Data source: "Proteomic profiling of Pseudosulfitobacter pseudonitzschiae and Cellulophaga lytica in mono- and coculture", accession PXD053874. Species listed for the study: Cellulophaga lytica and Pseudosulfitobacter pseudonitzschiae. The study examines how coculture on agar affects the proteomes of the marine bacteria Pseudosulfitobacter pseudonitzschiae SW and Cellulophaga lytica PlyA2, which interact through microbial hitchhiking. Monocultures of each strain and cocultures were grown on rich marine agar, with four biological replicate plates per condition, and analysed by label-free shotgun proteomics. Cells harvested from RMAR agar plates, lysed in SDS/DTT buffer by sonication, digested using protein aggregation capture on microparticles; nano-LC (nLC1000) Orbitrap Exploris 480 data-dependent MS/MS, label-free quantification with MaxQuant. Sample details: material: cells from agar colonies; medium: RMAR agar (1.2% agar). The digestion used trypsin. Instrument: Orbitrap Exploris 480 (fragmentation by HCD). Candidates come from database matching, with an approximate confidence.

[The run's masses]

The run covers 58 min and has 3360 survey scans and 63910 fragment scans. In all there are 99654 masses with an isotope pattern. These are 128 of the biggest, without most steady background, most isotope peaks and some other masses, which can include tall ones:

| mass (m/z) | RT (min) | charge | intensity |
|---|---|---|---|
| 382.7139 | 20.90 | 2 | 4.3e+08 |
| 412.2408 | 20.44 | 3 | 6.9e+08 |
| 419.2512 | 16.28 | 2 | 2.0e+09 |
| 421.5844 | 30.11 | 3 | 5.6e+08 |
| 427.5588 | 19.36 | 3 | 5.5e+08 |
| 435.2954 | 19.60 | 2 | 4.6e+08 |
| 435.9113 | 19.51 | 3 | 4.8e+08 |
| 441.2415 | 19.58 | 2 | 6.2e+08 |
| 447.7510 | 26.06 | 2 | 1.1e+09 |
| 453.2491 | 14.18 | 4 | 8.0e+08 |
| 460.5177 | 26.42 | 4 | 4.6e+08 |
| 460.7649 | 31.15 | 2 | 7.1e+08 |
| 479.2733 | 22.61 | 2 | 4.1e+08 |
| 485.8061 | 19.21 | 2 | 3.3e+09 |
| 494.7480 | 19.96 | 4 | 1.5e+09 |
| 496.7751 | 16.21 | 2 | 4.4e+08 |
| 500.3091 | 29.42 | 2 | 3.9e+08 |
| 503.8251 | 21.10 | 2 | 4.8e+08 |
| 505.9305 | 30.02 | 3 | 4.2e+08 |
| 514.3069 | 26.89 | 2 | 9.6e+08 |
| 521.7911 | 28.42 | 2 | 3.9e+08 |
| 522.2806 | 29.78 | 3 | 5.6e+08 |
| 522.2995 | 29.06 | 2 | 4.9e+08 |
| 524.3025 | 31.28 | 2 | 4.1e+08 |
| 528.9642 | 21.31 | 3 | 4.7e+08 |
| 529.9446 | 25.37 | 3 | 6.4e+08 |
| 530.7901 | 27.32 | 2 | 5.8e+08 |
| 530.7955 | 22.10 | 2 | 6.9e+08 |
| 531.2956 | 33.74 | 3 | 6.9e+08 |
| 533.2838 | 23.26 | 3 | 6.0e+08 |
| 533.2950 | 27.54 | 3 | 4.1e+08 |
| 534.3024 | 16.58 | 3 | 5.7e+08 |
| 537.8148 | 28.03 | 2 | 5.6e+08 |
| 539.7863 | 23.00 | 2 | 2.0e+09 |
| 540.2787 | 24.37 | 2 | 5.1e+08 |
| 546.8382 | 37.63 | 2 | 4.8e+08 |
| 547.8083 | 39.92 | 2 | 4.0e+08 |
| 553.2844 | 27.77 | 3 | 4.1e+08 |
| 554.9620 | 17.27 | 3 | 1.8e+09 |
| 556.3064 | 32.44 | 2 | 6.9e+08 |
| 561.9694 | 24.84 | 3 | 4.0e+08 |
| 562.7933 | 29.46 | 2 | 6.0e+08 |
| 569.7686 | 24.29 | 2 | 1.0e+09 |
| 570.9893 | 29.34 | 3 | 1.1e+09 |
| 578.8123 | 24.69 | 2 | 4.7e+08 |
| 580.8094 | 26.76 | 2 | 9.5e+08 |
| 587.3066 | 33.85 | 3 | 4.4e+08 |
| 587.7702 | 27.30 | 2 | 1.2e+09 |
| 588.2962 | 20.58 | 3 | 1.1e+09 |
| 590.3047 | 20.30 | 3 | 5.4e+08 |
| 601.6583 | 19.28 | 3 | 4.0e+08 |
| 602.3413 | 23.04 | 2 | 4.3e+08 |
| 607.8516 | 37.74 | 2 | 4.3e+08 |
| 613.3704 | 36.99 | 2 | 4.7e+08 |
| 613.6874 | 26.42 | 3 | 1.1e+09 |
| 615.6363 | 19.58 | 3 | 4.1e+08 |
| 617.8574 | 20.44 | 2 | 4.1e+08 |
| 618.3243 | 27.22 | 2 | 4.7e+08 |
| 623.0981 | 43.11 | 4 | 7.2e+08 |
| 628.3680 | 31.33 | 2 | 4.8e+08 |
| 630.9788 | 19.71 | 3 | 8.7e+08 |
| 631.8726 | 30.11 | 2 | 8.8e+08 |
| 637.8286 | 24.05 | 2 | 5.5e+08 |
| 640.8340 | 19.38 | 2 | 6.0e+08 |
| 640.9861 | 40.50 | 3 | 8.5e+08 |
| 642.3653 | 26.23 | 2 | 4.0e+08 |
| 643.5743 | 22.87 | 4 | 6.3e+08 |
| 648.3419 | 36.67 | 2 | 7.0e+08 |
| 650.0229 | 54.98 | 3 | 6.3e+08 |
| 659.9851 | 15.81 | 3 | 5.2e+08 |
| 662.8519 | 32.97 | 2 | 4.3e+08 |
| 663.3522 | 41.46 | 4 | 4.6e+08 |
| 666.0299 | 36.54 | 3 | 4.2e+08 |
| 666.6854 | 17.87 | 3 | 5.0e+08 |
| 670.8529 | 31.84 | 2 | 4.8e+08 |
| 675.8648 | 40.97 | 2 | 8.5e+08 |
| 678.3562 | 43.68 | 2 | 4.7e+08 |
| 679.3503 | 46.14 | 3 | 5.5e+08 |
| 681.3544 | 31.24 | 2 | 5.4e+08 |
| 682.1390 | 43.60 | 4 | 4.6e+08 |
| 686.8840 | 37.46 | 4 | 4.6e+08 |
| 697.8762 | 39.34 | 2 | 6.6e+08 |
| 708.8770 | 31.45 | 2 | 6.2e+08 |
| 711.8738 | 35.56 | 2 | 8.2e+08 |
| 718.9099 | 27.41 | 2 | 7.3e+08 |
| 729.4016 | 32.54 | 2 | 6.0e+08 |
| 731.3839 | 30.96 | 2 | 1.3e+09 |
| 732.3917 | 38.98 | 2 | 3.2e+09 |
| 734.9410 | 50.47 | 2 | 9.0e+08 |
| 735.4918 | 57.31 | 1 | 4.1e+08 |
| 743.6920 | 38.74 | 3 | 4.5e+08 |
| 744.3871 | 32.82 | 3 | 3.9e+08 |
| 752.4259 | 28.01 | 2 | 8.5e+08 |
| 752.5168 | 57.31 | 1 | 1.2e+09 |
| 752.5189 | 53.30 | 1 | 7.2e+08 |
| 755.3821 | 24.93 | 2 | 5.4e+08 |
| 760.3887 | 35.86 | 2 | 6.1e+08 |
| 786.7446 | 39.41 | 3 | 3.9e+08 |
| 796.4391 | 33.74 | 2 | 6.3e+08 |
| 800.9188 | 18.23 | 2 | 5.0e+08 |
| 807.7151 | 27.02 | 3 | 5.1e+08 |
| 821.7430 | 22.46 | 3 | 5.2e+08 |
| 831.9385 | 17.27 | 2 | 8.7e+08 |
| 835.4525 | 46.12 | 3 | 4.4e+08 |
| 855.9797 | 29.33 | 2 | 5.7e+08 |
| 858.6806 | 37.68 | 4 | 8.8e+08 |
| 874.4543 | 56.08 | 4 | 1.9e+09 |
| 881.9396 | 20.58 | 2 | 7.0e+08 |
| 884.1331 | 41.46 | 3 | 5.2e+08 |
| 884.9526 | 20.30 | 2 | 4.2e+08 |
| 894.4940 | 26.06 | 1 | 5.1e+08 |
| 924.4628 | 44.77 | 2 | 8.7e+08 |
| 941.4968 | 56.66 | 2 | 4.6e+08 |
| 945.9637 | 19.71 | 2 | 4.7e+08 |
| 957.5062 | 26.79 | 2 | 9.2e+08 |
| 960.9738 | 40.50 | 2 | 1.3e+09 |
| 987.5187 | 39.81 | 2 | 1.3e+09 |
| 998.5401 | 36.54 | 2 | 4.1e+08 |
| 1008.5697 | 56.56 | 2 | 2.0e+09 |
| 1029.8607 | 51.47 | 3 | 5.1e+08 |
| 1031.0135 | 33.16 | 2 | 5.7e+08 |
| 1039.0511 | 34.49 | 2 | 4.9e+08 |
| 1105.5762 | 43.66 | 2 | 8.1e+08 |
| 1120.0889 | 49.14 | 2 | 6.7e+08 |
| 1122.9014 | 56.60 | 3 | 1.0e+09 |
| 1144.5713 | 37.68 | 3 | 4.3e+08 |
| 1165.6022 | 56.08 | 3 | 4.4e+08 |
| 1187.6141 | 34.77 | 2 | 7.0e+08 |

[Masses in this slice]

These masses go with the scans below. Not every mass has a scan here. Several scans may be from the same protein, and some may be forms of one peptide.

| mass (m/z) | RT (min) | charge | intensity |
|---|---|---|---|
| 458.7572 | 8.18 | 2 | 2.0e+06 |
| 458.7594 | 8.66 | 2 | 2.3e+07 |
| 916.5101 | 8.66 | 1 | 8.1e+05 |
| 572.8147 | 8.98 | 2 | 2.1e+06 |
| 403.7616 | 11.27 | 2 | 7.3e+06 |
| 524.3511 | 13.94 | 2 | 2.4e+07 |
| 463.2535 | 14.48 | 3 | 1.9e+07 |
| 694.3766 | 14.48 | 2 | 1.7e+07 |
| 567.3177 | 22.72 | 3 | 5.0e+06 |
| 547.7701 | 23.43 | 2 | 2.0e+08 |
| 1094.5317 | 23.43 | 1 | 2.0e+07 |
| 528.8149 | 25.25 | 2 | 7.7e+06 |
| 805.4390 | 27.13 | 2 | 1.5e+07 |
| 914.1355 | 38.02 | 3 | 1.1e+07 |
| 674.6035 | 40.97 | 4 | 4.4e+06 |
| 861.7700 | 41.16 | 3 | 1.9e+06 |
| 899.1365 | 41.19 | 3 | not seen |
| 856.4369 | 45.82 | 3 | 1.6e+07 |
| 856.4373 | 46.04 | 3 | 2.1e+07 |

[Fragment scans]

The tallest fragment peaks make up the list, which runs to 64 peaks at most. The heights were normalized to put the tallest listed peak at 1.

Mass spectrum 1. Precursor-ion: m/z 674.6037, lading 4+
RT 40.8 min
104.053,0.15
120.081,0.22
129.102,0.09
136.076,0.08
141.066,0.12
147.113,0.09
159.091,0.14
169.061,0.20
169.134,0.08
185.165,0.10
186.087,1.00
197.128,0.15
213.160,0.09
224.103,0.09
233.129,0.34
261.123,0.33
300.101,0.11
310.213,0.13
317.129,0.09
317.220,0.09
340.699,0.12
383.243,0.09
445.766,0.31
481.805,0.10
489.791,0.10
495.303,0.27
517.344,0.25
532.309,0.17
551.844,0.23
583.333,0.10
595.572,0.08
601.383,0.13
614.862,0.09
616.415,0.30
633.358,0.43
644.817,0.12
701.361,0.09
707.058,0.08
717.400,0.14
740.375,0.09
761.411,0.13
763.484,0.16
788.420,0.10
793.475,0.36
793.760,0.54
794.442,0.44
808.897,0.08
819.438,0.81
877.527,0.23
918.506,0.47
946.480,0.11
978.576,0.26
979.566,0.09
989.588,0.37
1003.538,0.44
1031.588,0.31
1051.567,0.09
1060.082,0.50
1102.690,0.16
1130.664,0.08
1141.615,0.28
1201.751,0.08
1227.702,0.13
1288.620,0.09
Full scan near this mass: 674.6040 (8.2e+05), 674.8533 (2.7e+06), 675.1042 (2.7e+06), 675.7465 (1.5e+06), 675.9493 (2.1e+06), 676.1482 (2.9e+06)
Top candidate: ANMPYITERWPGGMLTNFVTIRK
Conf.: 99%
Alternative assignments: none
Identified fragments: 104.05 -> imm(M), 120.08 -> imm(F), 129.10 -> y1-H2O+, 136.08 -> imm(Y), 147.11 -> y1+, 159.09 -> imm(W), 169.06 -> b2-NH3+, 186.09 -> b2+, 233.13 -> int. PY-CO, 261.12 -> int. PY, 300.10 -> b3-NH3+, 317.13 -> b3+, 489.79 -> y8++, 517.34 -> y4+, 595.57 -> y20++++, 616.42 -> y5+, 707.06 -> y18+++, 717.40 -> y13++, 761.41 -> y19+++, 763.48 -> y6+, 793.76 -> y20+++, 877.53 -> y7+, 978.58 -> y8+, 1003.54 -> y17++, 1051.57 -> y18-NH3++, 1060.08 -> y18++, 1141.62 -> y19++

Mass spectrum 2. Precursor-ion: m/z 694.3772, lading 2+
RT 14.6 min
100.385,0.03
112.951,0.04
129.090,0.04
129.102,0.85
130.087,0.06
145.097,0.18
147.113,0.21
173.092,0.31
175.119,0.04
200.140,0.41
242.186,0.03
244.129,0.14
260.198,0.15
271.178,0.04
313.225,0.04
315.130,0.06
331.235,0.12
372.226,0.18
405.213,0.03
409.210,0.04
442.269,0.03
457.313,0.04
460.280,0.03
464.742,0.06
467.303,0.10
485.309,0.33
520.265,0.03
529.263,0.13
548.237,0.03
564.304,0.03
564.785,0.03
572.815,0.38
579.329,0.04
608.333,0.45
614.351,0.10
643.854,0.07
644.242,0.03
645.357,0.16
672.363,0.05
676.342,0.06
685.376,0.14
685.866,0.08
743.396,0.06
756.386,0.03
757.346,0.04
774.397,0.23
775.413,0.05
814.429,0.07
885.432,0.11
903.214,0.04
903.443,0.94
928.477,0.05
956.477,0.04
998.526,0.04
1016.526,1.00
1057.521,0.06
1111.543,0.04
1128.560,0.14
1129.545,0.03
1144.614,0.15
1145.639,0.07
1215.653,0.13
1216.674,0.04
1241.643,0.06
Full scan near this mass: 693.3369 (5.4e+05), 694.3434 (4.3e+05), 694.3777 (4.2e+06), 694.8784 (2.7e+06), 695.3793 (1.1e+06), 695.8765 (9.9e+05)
Top candidate: TAAKIEEANEALK
Conf.: 99%
Alternative assignments: none
Identified fragments: 129.10 -> y1-H2O+, 130.09 -> y1-NH3+, 145.10 -> a2+, 147.11 -> y1+, 173.09 -> b2+, 200.14 -> int. AK, 242.19 -> y2-H2O+, 244.13 -> b3+, 260.20 -> y2+, 271.18 -> int. AAK, 313.23 -> y3-H2O+, 315.13 -> int. EAN, 331.24 -> y3+, 372.23 -> b4+, 442.27 -> y4-H2O+, 457.31 -> a5+, 460.28 -> y4+, 464.74 -> b9++, 467.30 -> b5-H2O+, 485.31 -> b5+, 529.26 -> b10++, 564.30 -> y10-NH3++, 564.79 -> b11++, 572.82 -> y10++, 608.33 -> y11++, 614.35 -> b6+, 643.85 -> y12++, 645.36 -> y6+, 685.38 -> parent-H2O++, 685.87 -> parent-NH3++, 743.40 -> b7+, 756.39 -> y7-H2O+, 774.40 -> y7+, 814.43 -> b8+, 885.43 -> y8-H2O+, 903.44 -> y8+, 928.48 -> b9+, 998.53 -> y9-H2O+, 1016.53 -> y9+, 1057.52 -> b10+, 1128.56 -> b11+, 1144.61 -> y10+, 1215.65 -> y11+, 1241.64 -> b12+

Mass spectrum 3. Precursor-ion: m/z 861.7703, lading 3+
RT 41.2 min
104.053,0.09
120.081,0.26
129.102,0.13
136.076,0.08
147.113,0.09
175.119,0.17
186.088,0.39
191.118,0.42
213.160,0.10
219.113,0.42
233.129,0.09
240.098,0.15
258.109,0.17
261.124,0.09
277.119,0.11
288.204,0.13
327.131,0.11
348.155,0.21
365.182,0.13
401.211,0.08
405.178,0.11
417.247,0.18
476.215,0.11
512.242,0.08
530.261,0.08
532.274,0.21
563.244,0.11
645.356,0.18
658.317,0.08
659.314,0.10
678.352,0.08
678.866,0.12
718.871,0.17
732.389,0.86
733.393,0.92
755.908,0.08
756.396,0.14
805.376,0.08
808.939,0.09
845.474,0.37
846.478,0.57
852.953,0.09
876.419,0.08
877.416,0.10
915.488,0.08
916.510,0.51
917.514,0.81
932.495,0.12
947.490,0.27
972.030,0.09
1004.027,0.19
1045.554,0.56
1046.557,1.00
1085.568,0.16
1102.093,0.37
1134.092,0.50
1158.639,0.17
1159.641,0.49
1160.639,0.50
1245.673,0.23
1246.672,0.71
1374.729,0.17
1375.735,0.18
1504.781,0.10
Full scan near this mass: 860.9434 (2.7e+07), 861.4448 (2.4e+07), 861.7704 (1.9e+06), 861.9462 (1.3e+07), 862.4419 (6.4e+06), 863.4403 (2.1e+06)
Relative to scan 1, the neutral mass is about 112.10 Da lighter. Recurring here: scan 1's b2+. Moved by the same mass, divided by the ion's charge: that scan's y17++ to 947.49 (y16++ here), y18++ to 1004.03 (y17++ here), y19++ to 1085.57 (y18++ here), y20+++ to 756.40 (y19+++ here).
Top candidate: ANMPYITERWPGGM[+15.9949]LTNFVTIR
Conf.: 90%
Alternative assignments: none
Identified fragments: 104.05 -> imm(M), 120.08 -> imm(F), 136.08 -> imm(Y), 175.12 -> y1+, 186.09 -> b2+, 288.20 -> y2+, 476.22 -> int. M[+15.9949]LTN, 756.40 -> y19+++, 915.49 -> y16-CH4SO++, 947.49 -> y16++, 972.03 -> y17-CH4SO++, 1004.03 -> y17++, 1085.57 -> y18++, 1102.09 -> y19-CH4SO++, 1134.09 -> y19++, 1160.64 -> y11-CH4SO+

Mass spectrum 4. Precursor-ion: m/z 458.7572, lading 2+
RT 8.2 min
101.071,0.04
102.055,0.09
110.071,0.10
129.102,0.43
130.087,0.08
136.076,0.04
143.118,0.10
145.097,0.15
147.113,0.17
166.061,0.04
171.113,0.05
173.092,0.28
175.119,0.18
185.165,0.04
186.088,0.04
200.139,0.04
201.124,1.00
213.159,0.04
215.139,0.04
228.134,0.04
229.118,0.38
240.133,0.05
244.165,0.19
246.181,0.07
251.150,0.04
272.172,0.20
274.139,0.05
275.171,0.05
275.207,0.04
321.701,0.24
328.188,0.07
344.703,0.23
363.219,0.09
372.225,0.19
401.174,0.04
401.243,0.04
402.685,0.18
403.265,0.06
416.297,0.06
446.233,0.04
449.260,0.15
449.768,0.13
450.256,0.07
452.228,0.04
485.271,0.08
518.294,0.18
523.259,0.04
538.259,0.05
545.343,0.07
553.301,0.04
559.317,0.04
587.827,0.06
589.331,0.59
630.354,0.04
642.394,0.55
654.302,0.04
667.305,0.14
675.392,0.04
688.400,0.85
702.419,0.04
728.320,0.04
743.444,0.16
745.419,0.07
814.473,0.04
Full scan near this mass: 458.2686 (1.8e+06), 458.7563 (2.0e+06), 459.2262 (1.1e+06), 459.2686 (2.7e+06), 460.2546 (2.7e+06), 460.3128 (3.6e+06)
Top candidate: DIVADKAGK
Conf.: 90%
Alternative assignments: none
Identified fragments: 129.10 -> y1-H2O+, 130.09 -> y1-NH3+, 143.12 -> int. VA-CO, 147.11 -> y1+, 171.11 -> int. VA, 185.17 -> int. IV-CO, 200.14 -> int. KA, 201.12 -> a2+, 213.16 -> int. IV, 229.12 -> b2+, 275.17 -> y3+, 328.19 -> b3+, 344.70 -> y7++, 401.24 -> y8++, 403.27 -> y4+, 518.29 -> y5+, 589.33 -> y6+, 688.40 -> y7+
Likely interfering peptide: TATPEKLR [z=2] - 173.09 -> b2+, 175.12 -> y1+, 274.14 -> b3+, 416.30 -> y3+, 545.34 -> y4+, 642.39 -> y5+, 743.44 -> y6+, 814.47 -> y7+

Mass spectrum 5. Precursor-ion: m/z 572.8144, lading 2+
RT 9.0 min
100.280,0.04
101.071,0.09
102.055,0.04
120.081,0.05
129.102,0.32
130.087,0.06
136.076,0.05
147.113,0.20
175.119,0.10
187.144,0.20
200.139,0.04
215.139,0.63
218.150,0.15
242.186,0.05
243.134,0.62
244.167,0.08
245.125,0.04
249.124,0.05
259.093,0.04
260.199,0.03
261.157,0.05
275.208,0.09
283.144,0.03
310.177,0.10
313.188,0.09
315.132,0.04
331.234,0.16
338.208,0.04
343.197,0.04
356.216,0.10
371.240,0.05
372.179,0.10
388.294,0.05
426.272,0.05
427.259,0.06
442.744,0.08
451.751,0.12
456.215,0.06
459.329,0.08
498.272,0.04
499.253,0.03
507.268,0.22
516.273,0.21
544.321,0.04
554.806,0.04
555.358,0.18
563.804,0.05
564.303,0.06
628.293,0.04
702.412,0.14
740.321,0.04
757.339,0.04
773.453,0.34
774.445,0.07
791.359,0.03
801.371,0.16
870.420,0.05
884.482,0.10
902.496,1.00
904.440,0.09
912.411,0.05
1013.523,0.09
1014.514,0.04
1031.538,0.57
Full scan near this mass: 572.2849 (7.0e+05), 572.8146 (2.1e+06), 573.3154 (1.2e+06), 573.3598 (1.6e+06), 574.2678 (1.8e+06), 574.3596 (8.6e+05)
Top candidate: IEEANEALKK
Conf.: 99%
Alternative assignments: none
Identified fragments: 102.06 -> imm(E), 129.10 -> y1-H2O+, 130.09 -> y1-NH3+, 147.11 -> y1+, 215.14 -> a2+, 242.19 -> int. LK, 243.13 -> b2+, 259.09 -> int. EE, 275.21 -> y2+, 315.13 -> int. EAN, 343.20 -> y6-NH3++, 372.18 -> b3+, 388.29 -> y3+, 442.74 -> y8-H2O++, 451.75 -> y8++, 459.33 -> y4+, 507.27 -> y9-H2O++, 516.27 -> y9++, 563.80 -> parent-H2O++, 564.30 -> parent-NH3++, 702.41 -> y6+, 757.34 -> b7+, 773.45 -> y7+, 870.42 -> b8+, 884.48 -> y8-H2O+, 902.50 -> y8+, 1013.52 -> y9-H2O+, 1014.51 -> y9-NH3+, 1031.54 -> y9+

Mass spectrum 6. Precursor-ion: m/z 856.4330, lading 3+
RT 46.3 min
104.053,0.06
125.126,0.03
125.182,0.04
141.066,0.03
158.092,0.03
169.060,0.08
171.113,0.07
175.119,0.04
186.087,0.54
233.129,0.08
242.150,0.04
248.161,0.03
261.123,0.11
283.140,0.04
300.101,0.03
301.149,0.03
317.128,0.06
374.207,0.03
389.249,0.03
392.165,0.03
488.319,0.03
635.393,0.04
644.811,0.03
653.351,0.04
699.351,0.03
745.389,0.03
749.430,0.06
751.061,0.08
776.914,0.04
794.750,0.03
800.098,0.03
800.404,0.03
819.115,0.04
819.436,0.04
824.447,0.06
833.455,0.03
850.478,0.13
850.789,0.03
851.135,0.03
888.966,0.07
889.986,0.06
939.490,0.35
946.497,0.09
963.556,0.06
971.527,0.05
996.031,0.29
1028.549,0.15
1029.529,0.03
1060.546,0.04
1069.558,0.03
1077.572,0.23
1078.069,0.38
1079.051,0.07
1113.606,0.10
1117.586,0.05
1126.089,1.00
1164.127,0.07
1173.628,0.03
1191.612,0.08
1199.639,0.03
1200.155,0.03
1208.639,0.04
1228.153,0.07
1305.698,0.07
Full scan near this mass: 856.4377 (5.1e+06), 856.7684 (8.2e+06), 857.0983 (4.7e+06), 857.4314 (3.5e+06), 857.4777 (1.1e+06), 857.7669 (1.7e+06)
Relative to scan 3, the neutral mass is about 16.01 Da lighter. The peaks in common include scan 3's b2+ and y1+. Moved by the same mass, divided by the ion's charge: that scan's y16++ to 939.49, y17++ to 996.03, y18++ to 1077.57, y19++ to 1126.09, y19+++ to 751.06.
Top candidate: ANMPYITERWPGGMLTNFVTIR
Conf.: 99%
Alternative assignments: none
Identified fragments: 104.05 -> imm(M), 158.09 -> a2+, 169.06 -> b2-NH3+, 175.12 -> y1+, 186.09 -> b2+, 233.13 -> int. PY-CO, 261.12 -> int. PY, 300.10 -> b3-NH3+, 317.13 -> b3+, 374.21 -> int. PYI, 389.25 -> y3+, 392.17 -> int. MPY, 488.32 -> y4+, 635.39 -> y5+, 653.35 -> y12++, 749.43 -> y6+, 751.06 -> y19+++, 824.45 -> y14++, 833.46 -> y7-NH3+, 850.48 -> y7+, 888.97 -> y15++, 939.49 -> y16++, 963.56 -> y8+, 996.03 -> y17++, 1077.57 -> y18++, 1078.07 -> y18++ isotope, 1126.09 -> y19++, 1191.61 -> y20++, 1208.64 -> y11+, 1305.70 -> y12+
Likely interfering peptide: IGATAVNYLLHEILNPKENMVTK [z=3] - 171.11 -> b2+, 242.15 -> b3+, 248.16 -> y2+, 946.50 -> y8+, 1060.55 -> y9+, 1173.63 -> y10+

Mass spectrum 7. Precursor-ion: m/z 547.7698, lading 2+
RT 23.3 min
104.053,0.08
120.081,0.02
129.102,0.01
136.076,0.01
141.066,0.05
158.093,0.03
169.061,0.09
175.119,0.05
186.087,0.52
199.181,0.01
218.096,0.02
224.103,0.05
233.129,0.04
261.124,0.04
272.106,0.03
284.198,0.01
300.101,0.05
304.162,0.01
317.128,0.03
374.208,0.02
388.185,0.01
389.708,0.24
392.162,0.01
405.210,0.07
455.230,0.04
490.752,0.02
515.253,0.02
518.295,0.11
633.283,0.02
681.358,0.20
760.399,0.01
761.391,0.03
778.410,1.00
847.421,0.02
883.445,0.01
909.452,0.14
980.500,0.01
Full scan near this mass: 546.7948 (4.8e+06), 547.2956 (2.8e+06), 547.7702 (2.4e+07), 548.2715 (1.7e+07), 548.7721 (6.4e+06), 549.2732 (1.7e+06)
Relative to scan 6, the neutral mass is about 1472.75 Da lighter. The peaks in common include scan 6's b2+, b3+ and y1+. Shifted by that mass, divided by the ion's charge: that scan's y19++ to 389.71 (y6++ here), y20++ to 455.23 (y7++ here).
Top candidate: ANMPYITER
Conf.: 99%
Alternative assignments: none
Identified fragments: 104.05 -> imm(M), 136.08 -> imm(Y), 158.09 -> a2+, 169.06 -> b2-NH3+, 175.12 -> y1+, 186.09 -> b2+, 233.13 -> int. PY-CO, 261.12 -> int. PY, 300.10 -> b3-NH3+, 304.16 -> y2+, 317.13 -> b3+, 374.21 -> int. PYI, 388.19 -> y3-NH3+, 389.71 -> y6++, 392.16 -> int. MPY, 405.21 -> y3+, 455.23 -> y7++, 518.30 -> y4+, 681.36 -> y5+, 760.40 -> y6-H2O+, 761.39 -> y6-NH3+, 778.41 -> y6+, 909.45 -> y7+

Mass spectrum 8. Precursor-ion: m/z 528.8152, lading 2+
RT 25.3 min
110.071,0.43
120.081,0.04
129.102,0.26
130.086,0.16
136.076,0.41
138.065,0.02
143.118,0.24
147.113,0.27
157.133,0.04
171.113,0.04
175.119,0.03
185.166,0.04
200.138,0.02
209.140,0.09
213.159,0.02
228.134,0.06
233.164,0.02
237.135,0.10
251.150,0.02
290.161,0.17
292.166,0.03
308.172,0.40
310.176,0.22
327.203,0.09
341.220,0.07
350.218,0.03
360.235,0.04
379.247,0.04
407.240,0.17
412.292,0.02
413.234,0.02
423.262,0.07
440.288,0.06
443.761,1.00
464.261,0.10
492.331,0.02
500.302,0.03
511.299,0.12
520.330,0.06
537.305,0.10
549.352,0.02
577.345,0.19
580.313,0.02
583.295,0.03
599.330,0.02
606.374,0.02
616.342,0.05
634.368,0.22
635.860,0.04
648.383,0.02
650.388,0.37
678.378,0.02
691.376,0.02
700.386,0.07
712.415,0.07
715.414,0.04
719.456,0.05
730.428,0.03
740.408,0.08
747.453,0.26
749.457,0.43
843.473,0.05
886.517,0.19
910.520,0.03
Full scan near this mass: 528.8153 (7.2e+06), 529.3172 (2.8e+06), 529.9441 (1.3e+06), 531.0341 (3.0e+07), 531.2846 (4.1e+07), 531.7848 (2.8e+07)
Top candidate: GIHVINLYK
Conf.: 99%
Alternative assignments: none
Identified fragments: 110.07 -> imm(H), 129.10 -> y1-H2O+, 130.09 -> y1-NH3+, 136.08 -> imm(Y), 143.12 -> a2+, 147.11 -> y1+, 171.11 -> b2+, 185.17 -> int. VI-CO, 200.14 -> int. IN-CO, 209.14 -> int. HV-CO, 213.16 -> int. VI, 228.13 -> int. IN, 237.14 -> int. HV, 251.15 -> int. IH, 290.16 -> b3-H2O+, 292.17 -> y2-H2O+, 308.17 -> b3+, 310.18 -> y2+, 327.20 -> int. VIN, 341.22 -> int. INL, 350.22 -> int. IHV, 379.25 -> a4+, 407.24 -> b4+, 423.26 -> y3+, 440.29 -> int. VINL, 443.76 -> y7++, 464.26 -> int. HVIN, 492.33 -> a5+, 500.30 -> y8++, 520.33 -> b5+, 537.31 -> y4+, 606.37 -> a6+, 634.37 -> b6+, 650.39 -> y5+, 719.46 -> a7+, 730.43 -> b7-NH3+, 747.45 -> b7+, 749.46 -> y6+, 886.52 -> y7+, 910.52 -> b8+

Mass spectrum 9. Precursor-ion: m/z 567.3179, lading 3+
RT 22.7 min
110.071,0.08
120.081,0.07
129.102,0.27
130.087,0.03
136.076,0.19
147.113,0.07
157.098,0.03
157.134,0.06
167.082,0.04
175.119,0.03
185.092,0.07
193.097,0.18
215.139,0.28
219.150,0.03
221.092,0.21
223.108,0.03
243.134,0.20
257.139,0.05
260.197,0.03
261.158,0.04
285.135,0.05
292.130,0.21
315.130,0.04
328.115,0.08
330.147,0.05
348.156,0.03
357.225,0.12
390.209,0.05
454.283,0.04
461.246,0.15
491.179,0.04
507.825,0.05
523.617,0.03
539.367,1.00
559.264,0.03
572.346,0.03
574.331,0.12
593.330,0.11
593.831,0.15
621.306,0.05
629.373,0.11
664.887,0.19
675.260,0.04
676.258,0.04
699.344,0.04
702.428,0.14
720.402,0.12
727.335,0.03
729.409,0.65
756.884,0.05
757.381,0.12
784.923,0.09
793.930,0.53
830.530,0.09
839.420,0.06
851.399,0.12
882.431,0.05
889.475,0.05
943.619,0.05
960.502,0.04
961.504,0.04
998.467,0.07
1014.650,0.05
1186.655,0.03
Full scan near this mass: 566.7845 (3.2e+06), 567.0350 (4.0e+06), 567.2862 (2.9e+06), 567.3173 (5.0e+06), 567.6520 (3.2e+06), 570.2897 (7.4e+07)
Against scan 5, the neutral mass is about 555.32 Da heavier. Recurring here: scan 5's b2+. Moved by the same mass, divided by the ion's charge: scan 5's y1+ to 702.43 (y7+ here), y2+ to 830.53 (y8+ here), y4+ to 1014.65 (y10+ here), y8++ to 729.41 (y14++ here), y9++ to 793.93 (y15++ here).
Top candidate: IEEANEALKKIAASGR
Conf.: 99%
Alternative assignments: none
Identified fragments: 175.12 -> y1+, 215.14 -> a2+, 243.13 -> b2+, 315.13 -> int. EAN, 390.21 -> y4+, 461.25 -> y5+, 507.83 -> y10++, 572.35 -> y11++, 574.33 -> y6+, 629.37 -> y12++, 664.89 -> y13++, 702.43 -> y7+, 720.40 -> y14-H2O++, 729.41 -> y14++, 784.92 -> y15-H2O++, 793.93 -> y15++, 830.53 -> y8+, 1014.65 -> y10+

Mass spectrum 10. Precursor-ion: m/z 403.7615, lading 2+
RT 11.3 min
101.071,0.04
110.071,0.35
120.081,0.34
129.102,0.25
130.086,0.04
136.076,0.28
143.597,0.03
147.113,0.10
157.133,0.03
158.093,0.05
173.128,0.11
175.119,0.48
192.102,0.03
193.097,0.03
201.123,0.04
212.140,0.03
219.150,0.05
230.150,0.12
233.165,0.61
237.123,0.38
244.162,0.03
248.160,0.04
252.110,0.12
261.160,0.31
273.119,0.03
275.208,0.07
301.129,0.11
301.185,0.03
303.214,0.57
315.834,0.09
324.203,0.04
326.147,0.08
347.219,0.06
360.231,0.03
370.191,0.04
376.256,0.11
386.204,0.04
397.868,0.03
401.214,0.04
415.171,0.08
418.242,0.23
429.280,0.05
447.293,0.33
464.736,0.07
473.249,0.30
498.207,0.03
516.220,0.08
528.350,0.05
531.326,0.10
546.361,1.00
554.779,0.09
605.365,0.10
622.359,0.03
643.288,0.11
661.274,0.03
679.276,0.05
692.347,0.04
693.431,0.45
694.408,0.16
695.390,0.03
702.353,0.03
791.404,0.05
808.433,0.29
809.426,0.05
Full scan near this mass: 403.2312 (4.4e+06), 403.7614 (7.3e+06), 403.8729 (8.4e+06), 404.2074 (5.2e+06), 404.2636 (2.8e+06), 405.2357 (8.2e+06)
Top candidate: LFVATKK
Conf.: 99%
Alternative assignments: none
Identified fragments: 120.08 -> imm(F), 129.10 -> y1-H2O+, 130.09 -> y1-NH3+, 147.11 -> y1+, 233.17 -> a2+, 261.16 -> b2+, 275.21 -> y2+, 301.19 -> int. ATK, 347.22 -> y6++, 360.23 -> b3+, 376.26 -> y3+, 429.28 -> y4-H2O+, 447.29 -> y4+, 528.35 -> y5-H2O+, 546.36 -> y5+, 693.43 -> y6+

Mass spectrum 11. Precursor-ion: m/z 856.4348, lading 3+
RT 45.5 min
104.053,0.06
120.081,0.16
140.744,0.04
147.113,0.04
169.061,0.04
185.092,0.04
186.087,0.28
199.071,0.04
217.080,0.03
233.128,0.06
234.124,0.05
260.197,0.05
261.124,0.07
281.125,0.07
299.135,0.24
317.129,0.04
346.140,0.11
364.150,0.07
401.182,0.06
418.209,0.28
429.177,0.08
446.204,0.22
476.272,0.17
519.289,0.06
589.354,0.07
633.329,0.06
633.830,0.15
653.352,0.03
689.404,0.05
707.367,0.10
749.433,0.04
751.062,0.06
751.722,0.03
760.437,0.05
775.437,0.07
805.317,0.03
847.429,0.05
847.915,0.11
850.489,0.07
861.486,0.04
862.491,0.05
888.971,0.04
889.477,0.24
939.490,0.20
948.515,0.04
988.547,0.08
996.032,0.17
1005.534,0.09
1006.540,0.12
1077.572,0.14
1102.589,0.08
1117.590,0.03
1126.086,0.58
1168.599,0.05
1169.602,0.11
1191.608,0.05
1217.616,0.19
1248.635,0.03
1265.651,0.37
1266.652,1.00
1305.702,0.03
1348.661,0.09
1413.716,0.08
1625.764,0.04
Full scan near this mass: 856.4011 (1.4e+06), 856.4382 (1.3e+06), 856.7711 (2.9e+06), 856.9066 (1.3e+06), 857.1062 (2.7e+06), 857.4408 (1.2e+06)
The same precursor as scan 6. The peaks in common include that scan's y12++, y15++, y16++, y17++, y18++, y19++, y19+++ and y20++.
Top candidate: ANMPYITERWPGGMLTNFVTIR
Conf.: 90%
Alternative assignments: none
Identified fragments: 104.05 -> imm(M), 120.08 -> imm(F), 169.06 -> b2-NH3+, 186.09 -> b2+, 317.13 -> b3+, 653.35 -> y12++, 749.43 -> y6+, 751.06 -> y19+++, 850.49 -> y7+, 888.97 -> y15++, 939.49 -> y16++, 996.03 -> y17++, 1077.57 -> y18++, 1117.59 -> y19-NH3++, 1126.09 -> y19++, 1191.61 -> y20++, 1248.64 -> y21++, 1305.70 -> y12+
Likely interfering peptide: ESFMDNVNWISELK [z=2] - 147.11 -> y1+, 260.20 -> y2+, 364.15 -> b3+, 476.27 -> y4+, 589.35 -> y5+, 775.44 -> y6+, 889.48 -> y7+, 988.55 -> y8+, 1102.59 -> y9+, 1217.62 -> y10+, 1348.66 -> y11+

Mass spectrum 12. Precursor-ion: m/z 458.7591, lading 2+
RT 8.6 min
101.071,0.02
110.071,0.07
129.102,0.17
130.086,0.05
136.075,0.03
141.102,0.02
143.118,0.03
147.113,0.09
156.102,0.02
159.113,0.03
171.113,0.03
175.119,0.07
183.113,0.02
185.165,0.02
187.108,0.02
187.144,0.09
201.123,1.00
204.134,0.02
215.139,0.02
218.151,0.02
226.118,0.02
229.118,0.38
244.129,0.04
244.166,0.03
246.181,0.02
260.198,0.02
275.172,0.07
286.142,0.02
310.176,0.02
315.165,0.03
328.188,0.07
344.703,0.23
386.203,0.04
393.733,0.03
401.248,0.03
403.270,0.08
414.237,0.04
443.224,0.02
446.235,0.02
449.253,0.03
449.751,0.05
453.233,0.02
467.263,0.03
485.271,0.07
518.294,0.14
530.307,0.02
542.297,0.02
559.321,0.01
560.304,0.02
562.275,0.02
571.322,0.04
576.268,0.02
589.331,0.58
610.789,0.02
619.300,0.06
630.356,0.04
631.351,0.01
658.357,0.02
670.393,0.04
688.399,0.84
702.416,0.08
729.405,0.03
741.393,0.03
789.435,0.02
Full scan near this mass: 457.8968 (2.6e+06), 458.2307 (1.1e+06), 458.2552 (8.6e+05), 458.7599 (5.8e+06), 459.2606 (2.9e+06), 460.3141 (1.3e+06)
Same precursor as scan 4 and at about the same time. Recurring here: scan 4's y1+, y3+, y4+, y5+, y6+, y7+, y7++ and y8++.
Top candidate: DIVADKAGK
Conf.: 99%
Alternative assignments: none
Identified fragments: 129.10 -> y1-H2O+, 130.09 -> y1-NH3+, 143.12 -> int. VA-CO, 147.11 -> y1+, 171.11 -> int. VA, 187.11 -> y2-NH3+, 201.12 -> a2+, 204.13 -> y2+, 229.12 -> b2+, 244.13 -> int. DK, 275.17 -> y3+, 286.14 -> int. VAD, 310.18 -> b3-H2O+, 315.17 -> int. ADK, 328.19 -> b3+, 344.70 -> y7++, 386.20 -> int. ADKA, 401.25 -> y8++, 403.27 -> y4+, 414.24 -> int. VADK, 449.75 -> parent-H2O++, 518.29 -> y5+, 571.32 -> y6-H2O+, 589.33 -> y6+, 670.39 -> y7-H2O+, 688.40 -> y7+

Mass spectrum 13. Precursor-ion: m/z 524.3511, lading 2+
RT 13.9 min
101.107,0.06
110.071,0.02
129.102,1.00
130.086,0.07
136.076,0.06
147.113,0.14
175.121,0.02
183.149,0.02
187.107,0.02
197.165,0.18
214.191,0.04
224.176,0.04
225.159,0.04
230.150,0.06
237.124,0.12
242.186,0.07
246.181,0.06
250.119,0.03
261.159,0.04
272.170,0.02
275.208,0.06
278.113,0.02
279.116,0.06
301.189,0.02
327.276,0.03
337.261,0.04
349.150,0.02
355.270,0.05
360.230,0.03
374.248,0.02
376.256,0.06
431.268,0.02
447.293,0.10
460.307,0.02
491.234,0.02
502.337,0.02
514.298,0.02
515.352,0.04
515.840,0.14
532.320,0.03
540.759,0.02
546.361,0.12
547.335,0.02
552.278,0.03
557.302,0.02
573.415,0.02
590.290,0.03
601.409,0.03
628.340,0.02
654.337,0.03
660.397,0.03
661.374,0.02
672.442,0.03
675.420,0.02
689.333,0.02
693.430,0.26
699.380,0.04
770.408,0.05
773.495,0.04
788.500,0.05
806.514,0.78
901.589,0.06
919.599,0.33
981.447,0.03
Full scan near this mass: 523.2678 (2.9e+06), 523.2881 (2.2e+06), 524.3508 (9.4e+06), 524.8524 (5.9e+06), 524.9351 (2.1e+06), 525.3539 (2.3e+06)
Against scan 10, this peptide measures about 241.18 Da heavier. Recurring here: that scan's y1+, y2+, y3+, y4+, y5+ and y6+. Moved by the same mass: scan 10's b2+ to 502.34 (b4+ here), b3+ to 601.41 (b5+ here).
Top candidate: KILFVATKK
Conf.: 99%
Alternative assignments: none
Identified fragments: 101.11 -> a1+, 129.10 -> y1-H2O+, 130.09 -> y1-NH3+, 147.11 -> y1+, 214.19 -> a2+, 224.18 -> b2-H2O+, 225.16 -> b2-NH3+, 230.15 -> int. TK, 242.19 -> b2+, 261.16 -> int. LF, 275.21 -> y2+, 301.19 -> int. ATK, 327.28 -> a3+, 337.26 -> b3-H2O+, 355.27 -> b3+, 360.23 -> int. LFV, 376.26 -> y3+, 431.27 -> int. LFVA, 447.29 -> y4+, 460.31 -> y8++, 502.34 -> b4+, 515.84 -> parent-NH3++, 546.36 -> y5+, 573.42 -> a5+, 601.41 -> b5+, 672.44 -> b6+, 675.42 -> y6-H2O+, 693.43 -> y6+, 773.50 -> b7+, 788.50 -> y7-H2O+, 806.51 -> y7+, 901.59 -> b8+, 919.60 -> y8+

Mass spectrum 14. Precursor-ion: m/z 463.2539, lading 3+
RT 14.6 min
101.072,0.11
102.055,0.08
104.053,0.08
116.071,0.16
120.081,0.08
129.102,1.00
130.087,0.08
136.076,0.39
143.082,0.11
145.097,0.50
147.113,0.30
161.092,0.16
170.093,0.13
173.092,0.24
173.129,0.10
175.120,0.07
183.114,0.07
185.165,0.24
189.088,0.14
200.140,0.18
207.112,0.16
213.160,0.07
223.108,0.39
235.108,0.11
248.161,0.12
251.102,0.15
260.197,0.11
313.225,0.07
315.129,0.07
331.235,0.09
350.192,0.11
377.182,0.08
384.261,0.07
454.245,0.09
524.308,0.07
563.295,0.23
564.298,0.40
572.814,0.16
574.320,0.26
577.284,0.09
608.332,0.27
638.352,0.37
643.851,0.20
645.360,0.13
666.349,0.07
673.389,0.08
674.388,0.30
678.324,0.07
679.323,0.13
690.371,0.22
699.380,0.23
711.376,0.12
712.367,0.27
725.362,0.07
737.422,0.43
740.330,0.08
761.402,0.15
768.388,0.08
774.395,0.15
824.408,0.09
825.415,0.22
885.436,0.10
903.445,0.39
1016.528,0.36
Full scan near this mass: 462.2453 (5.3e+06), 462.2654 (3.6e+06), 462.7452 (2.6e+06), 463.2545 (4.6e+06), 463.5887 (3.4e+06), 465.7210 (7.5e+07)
Same neutral mass as scan 2, at another charge and at about the same time. The peaks in common include scan 2's y3+, y6+, y7+, y8+, y9+, y10++, y11++ and y12++.
Top candidate: TAAKIEEANEALK
Conf.: 99%
Alternative assignments: none
Identified fragments: 102.06 -> imm(E), 129.10 -> y1-H2O+, 130.09 -> y1-NH3+, 145.10 -> a2+, 147.11 -> y1+, 173.09 -> b2+, 260.20 -> y2+, 313.23 -> y3-H2O+, 315.13 -> int. EAN, 331.24 -> y3+, 384.26 -> int. AAKI, 564.30 -> y10-NH3++, 572.81 -> y10++, 574.32 -> y5+, 608.33 -> y11++, 643.85 -> y12++, 645.36 -> y6+, 774.40 -> y7+, 885.44 -> y8-H2O+, 903.45 -> y8+, 1016.53 -> y9+

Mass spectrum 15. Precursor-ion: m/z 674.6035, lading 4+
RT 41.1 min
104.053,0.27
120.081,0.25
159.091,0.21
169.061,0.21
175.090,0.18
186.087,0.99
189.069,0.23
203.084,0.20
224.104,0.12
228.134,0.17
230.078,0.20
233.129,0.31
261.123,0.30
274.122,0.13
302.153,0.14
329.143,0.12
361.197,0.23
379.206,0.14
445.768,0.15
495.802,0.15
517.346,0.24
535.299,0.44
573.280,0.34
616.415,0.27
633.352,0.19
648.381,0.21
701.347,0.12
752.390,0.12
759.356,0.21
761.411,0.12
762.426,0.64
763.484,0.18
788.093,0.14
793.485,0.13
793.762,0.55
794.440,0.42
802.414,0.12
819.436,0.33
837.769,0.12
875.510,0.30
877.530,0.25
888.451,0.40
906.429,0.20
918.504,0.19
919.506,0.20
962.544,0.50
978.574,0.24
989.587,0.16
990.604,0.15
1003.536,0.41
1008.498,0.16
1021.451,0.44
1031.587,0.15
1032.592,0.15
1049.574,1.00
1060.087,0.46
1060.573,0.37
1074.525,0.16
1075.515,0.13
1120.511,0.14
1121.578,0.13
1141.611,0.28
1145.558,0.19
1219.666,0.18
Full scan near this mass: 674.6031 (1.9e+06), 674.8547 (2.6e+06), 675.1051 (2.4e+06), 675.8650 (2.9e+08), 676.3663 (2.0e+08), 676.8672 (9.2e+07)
Same precursor as scan 1 and at about the same time. Recurring here: that scan's y6+, y7+, y8+, y17++, y18++, y19++, y19+++ and y20+++.
Top candidate: ANMPYITERWPGGMLTNFVTIRK
Conf.: 90%
Alternative assignments: none
Identified fragments: 104.05 -> imm(M), 120.08 -> imm(F), 159.09 -> imm(W), 169.06 -> b2-NH3+, 186.09 -> b2+, 302.15 -> int. GML, 517.35 -> y4+, 616.42 -> y5+, 761.41 -> y19+++, 763.48 -> y6+, 793.76 -> y20+++, 877.53 -> y7+, 978.57 -> y8+, 1003.54 -> y17++, 1060.09 -> y18++, 1141.61 -> y19++
Likely interfering peptide: NDVDFWPDWR [z=2] - 230.08 -> b2+, 329.14 -> b3+, 361.20 -> y2+, 573.28 -> y4+, 759.36 -> y5+, 906.43 -> y6+, 1021.45 -> y7+

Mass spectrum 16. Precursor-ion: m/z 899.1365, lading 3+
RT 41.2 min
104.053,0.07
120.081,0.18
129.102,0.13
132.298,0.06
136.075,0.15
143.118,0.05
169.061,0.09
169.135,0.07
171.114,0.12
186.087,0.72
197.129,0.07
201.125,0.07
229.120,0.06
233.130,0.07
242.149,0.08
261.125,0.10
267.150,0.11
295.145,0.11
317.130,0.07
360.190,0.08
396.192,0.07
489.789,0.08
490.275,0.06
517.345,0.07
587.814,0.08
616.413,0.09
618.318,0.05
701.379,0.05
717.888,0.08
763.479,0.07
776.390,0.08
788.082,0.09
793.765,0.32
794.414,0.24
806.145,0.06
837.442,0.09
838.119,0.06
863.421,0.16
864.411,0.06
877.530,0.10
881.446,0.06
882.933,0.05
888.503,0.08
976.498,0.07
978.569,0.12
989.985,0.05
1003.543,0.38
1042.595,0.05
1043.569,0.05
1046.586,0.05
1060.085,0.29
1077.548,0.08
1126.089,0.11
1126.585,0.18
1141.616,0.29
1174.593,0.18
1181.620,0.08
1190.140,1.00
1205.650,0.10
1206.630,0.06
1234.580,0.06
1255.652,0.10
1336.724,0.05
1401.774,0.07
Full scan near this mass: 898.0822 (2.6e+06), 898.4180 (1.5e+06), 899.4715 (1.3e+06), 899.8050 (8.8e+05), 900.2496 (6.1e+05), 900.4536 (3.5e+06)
Same neutral mass as scan 1, in a different charge state and at about the same time. Recurring here: scan 1's y5+, y6+, y7+, y8+, y8++, y17++, y18++ and y19++.
Top candidate: ANMPYITERWPGGMLTNFVTIRK
Conf.: 99%
Alternative assignments: none
Identified fragments: 104.05 -> imm(M), 120.08 -> imm(F), 129.10 -> y1-H2O+, 136.08 -> imm(Y), 169.06 -> b2-NH3+, 186.09 -> b2+, 201.13 -> int. VT, 233.13 -> int. PY-CO, 261.13 -> int. PY, 317.13 -> b3+, 489.79 -> y8++, 517.35 -> y4+, 616.41 -> y5+, 763.48 -> y6+, 837.44 -> y21+++, 877.53 -> y7+, 888.50 -> y15++, 978.57 -> y8+, 1003.54 -> y17++, 1060.09 -> y18++, 1141.62 -> y19++, 1181.62 -> y20-NH3++, 1190.14 -> y20++, 1205.65 -> y10-NH3+, 1255.65 -> y21++, 1336.72 -> y12+

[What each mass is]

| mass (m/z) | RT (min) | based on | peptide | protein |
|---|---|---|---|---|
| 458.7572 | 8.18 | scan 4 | DIVADKAGK | rpsB |
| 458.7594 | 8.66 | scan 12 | DIVADKAGK | rpsB |
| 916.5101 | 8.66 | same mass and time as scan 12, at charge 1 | DIVADKAGK | rpsB |
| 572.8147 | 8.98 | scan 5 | IEEANEALKK | rpsB |
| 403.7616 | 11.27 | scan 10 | LFVATKK | rpsB |
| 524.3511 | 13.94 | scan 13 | KILFVATKK | rpsB |
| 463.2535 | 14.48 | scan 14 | TAAKIEEANEALK | rpsB |
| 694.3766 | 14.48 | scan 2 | TAAKIEEANEALK | rpsB |
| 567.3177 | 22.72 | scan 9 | IEEANEALKKIAASGR | rpsB |
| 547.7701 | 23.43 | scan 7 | ANMPYITER | rpsB |
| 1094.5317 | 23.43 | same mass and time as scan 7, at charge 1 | ANMPYITER | rpsB |
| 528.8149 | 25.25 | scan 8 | GIHVINLYK | rpsB |
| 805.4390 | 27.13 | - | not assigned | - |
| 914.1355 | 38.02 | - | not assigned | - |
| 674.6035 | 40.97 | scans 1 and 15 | ANMPYITERWPGGMLTNFVTIRK | rpsB |
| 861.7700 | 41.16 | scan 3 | ANMPYITERWPGGM[+15.9949]LTNFVTIR | rpsB |
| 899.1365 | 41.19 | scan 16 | ANMPYITERWPGGMLTNFVTIRK | rpsB |
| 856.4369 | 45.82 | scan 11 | ANMPYITERWPGGMLTNFVTIR | rpsB |
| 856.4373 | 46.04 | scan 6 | ANMPYITERWPGGMLTNFVTIR | rpsB |

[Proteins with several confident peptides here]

- Scans 1, 2, 3, 4, 5, 6, 7, 8, 9, 10, 11, 12, 13, 14, 15 and 16: 10 peptides of Small ribosomal subunit protein uS2 (rpsB, F0RC28). These scans cover residues 38-75 and 79-110 of its 340 residues.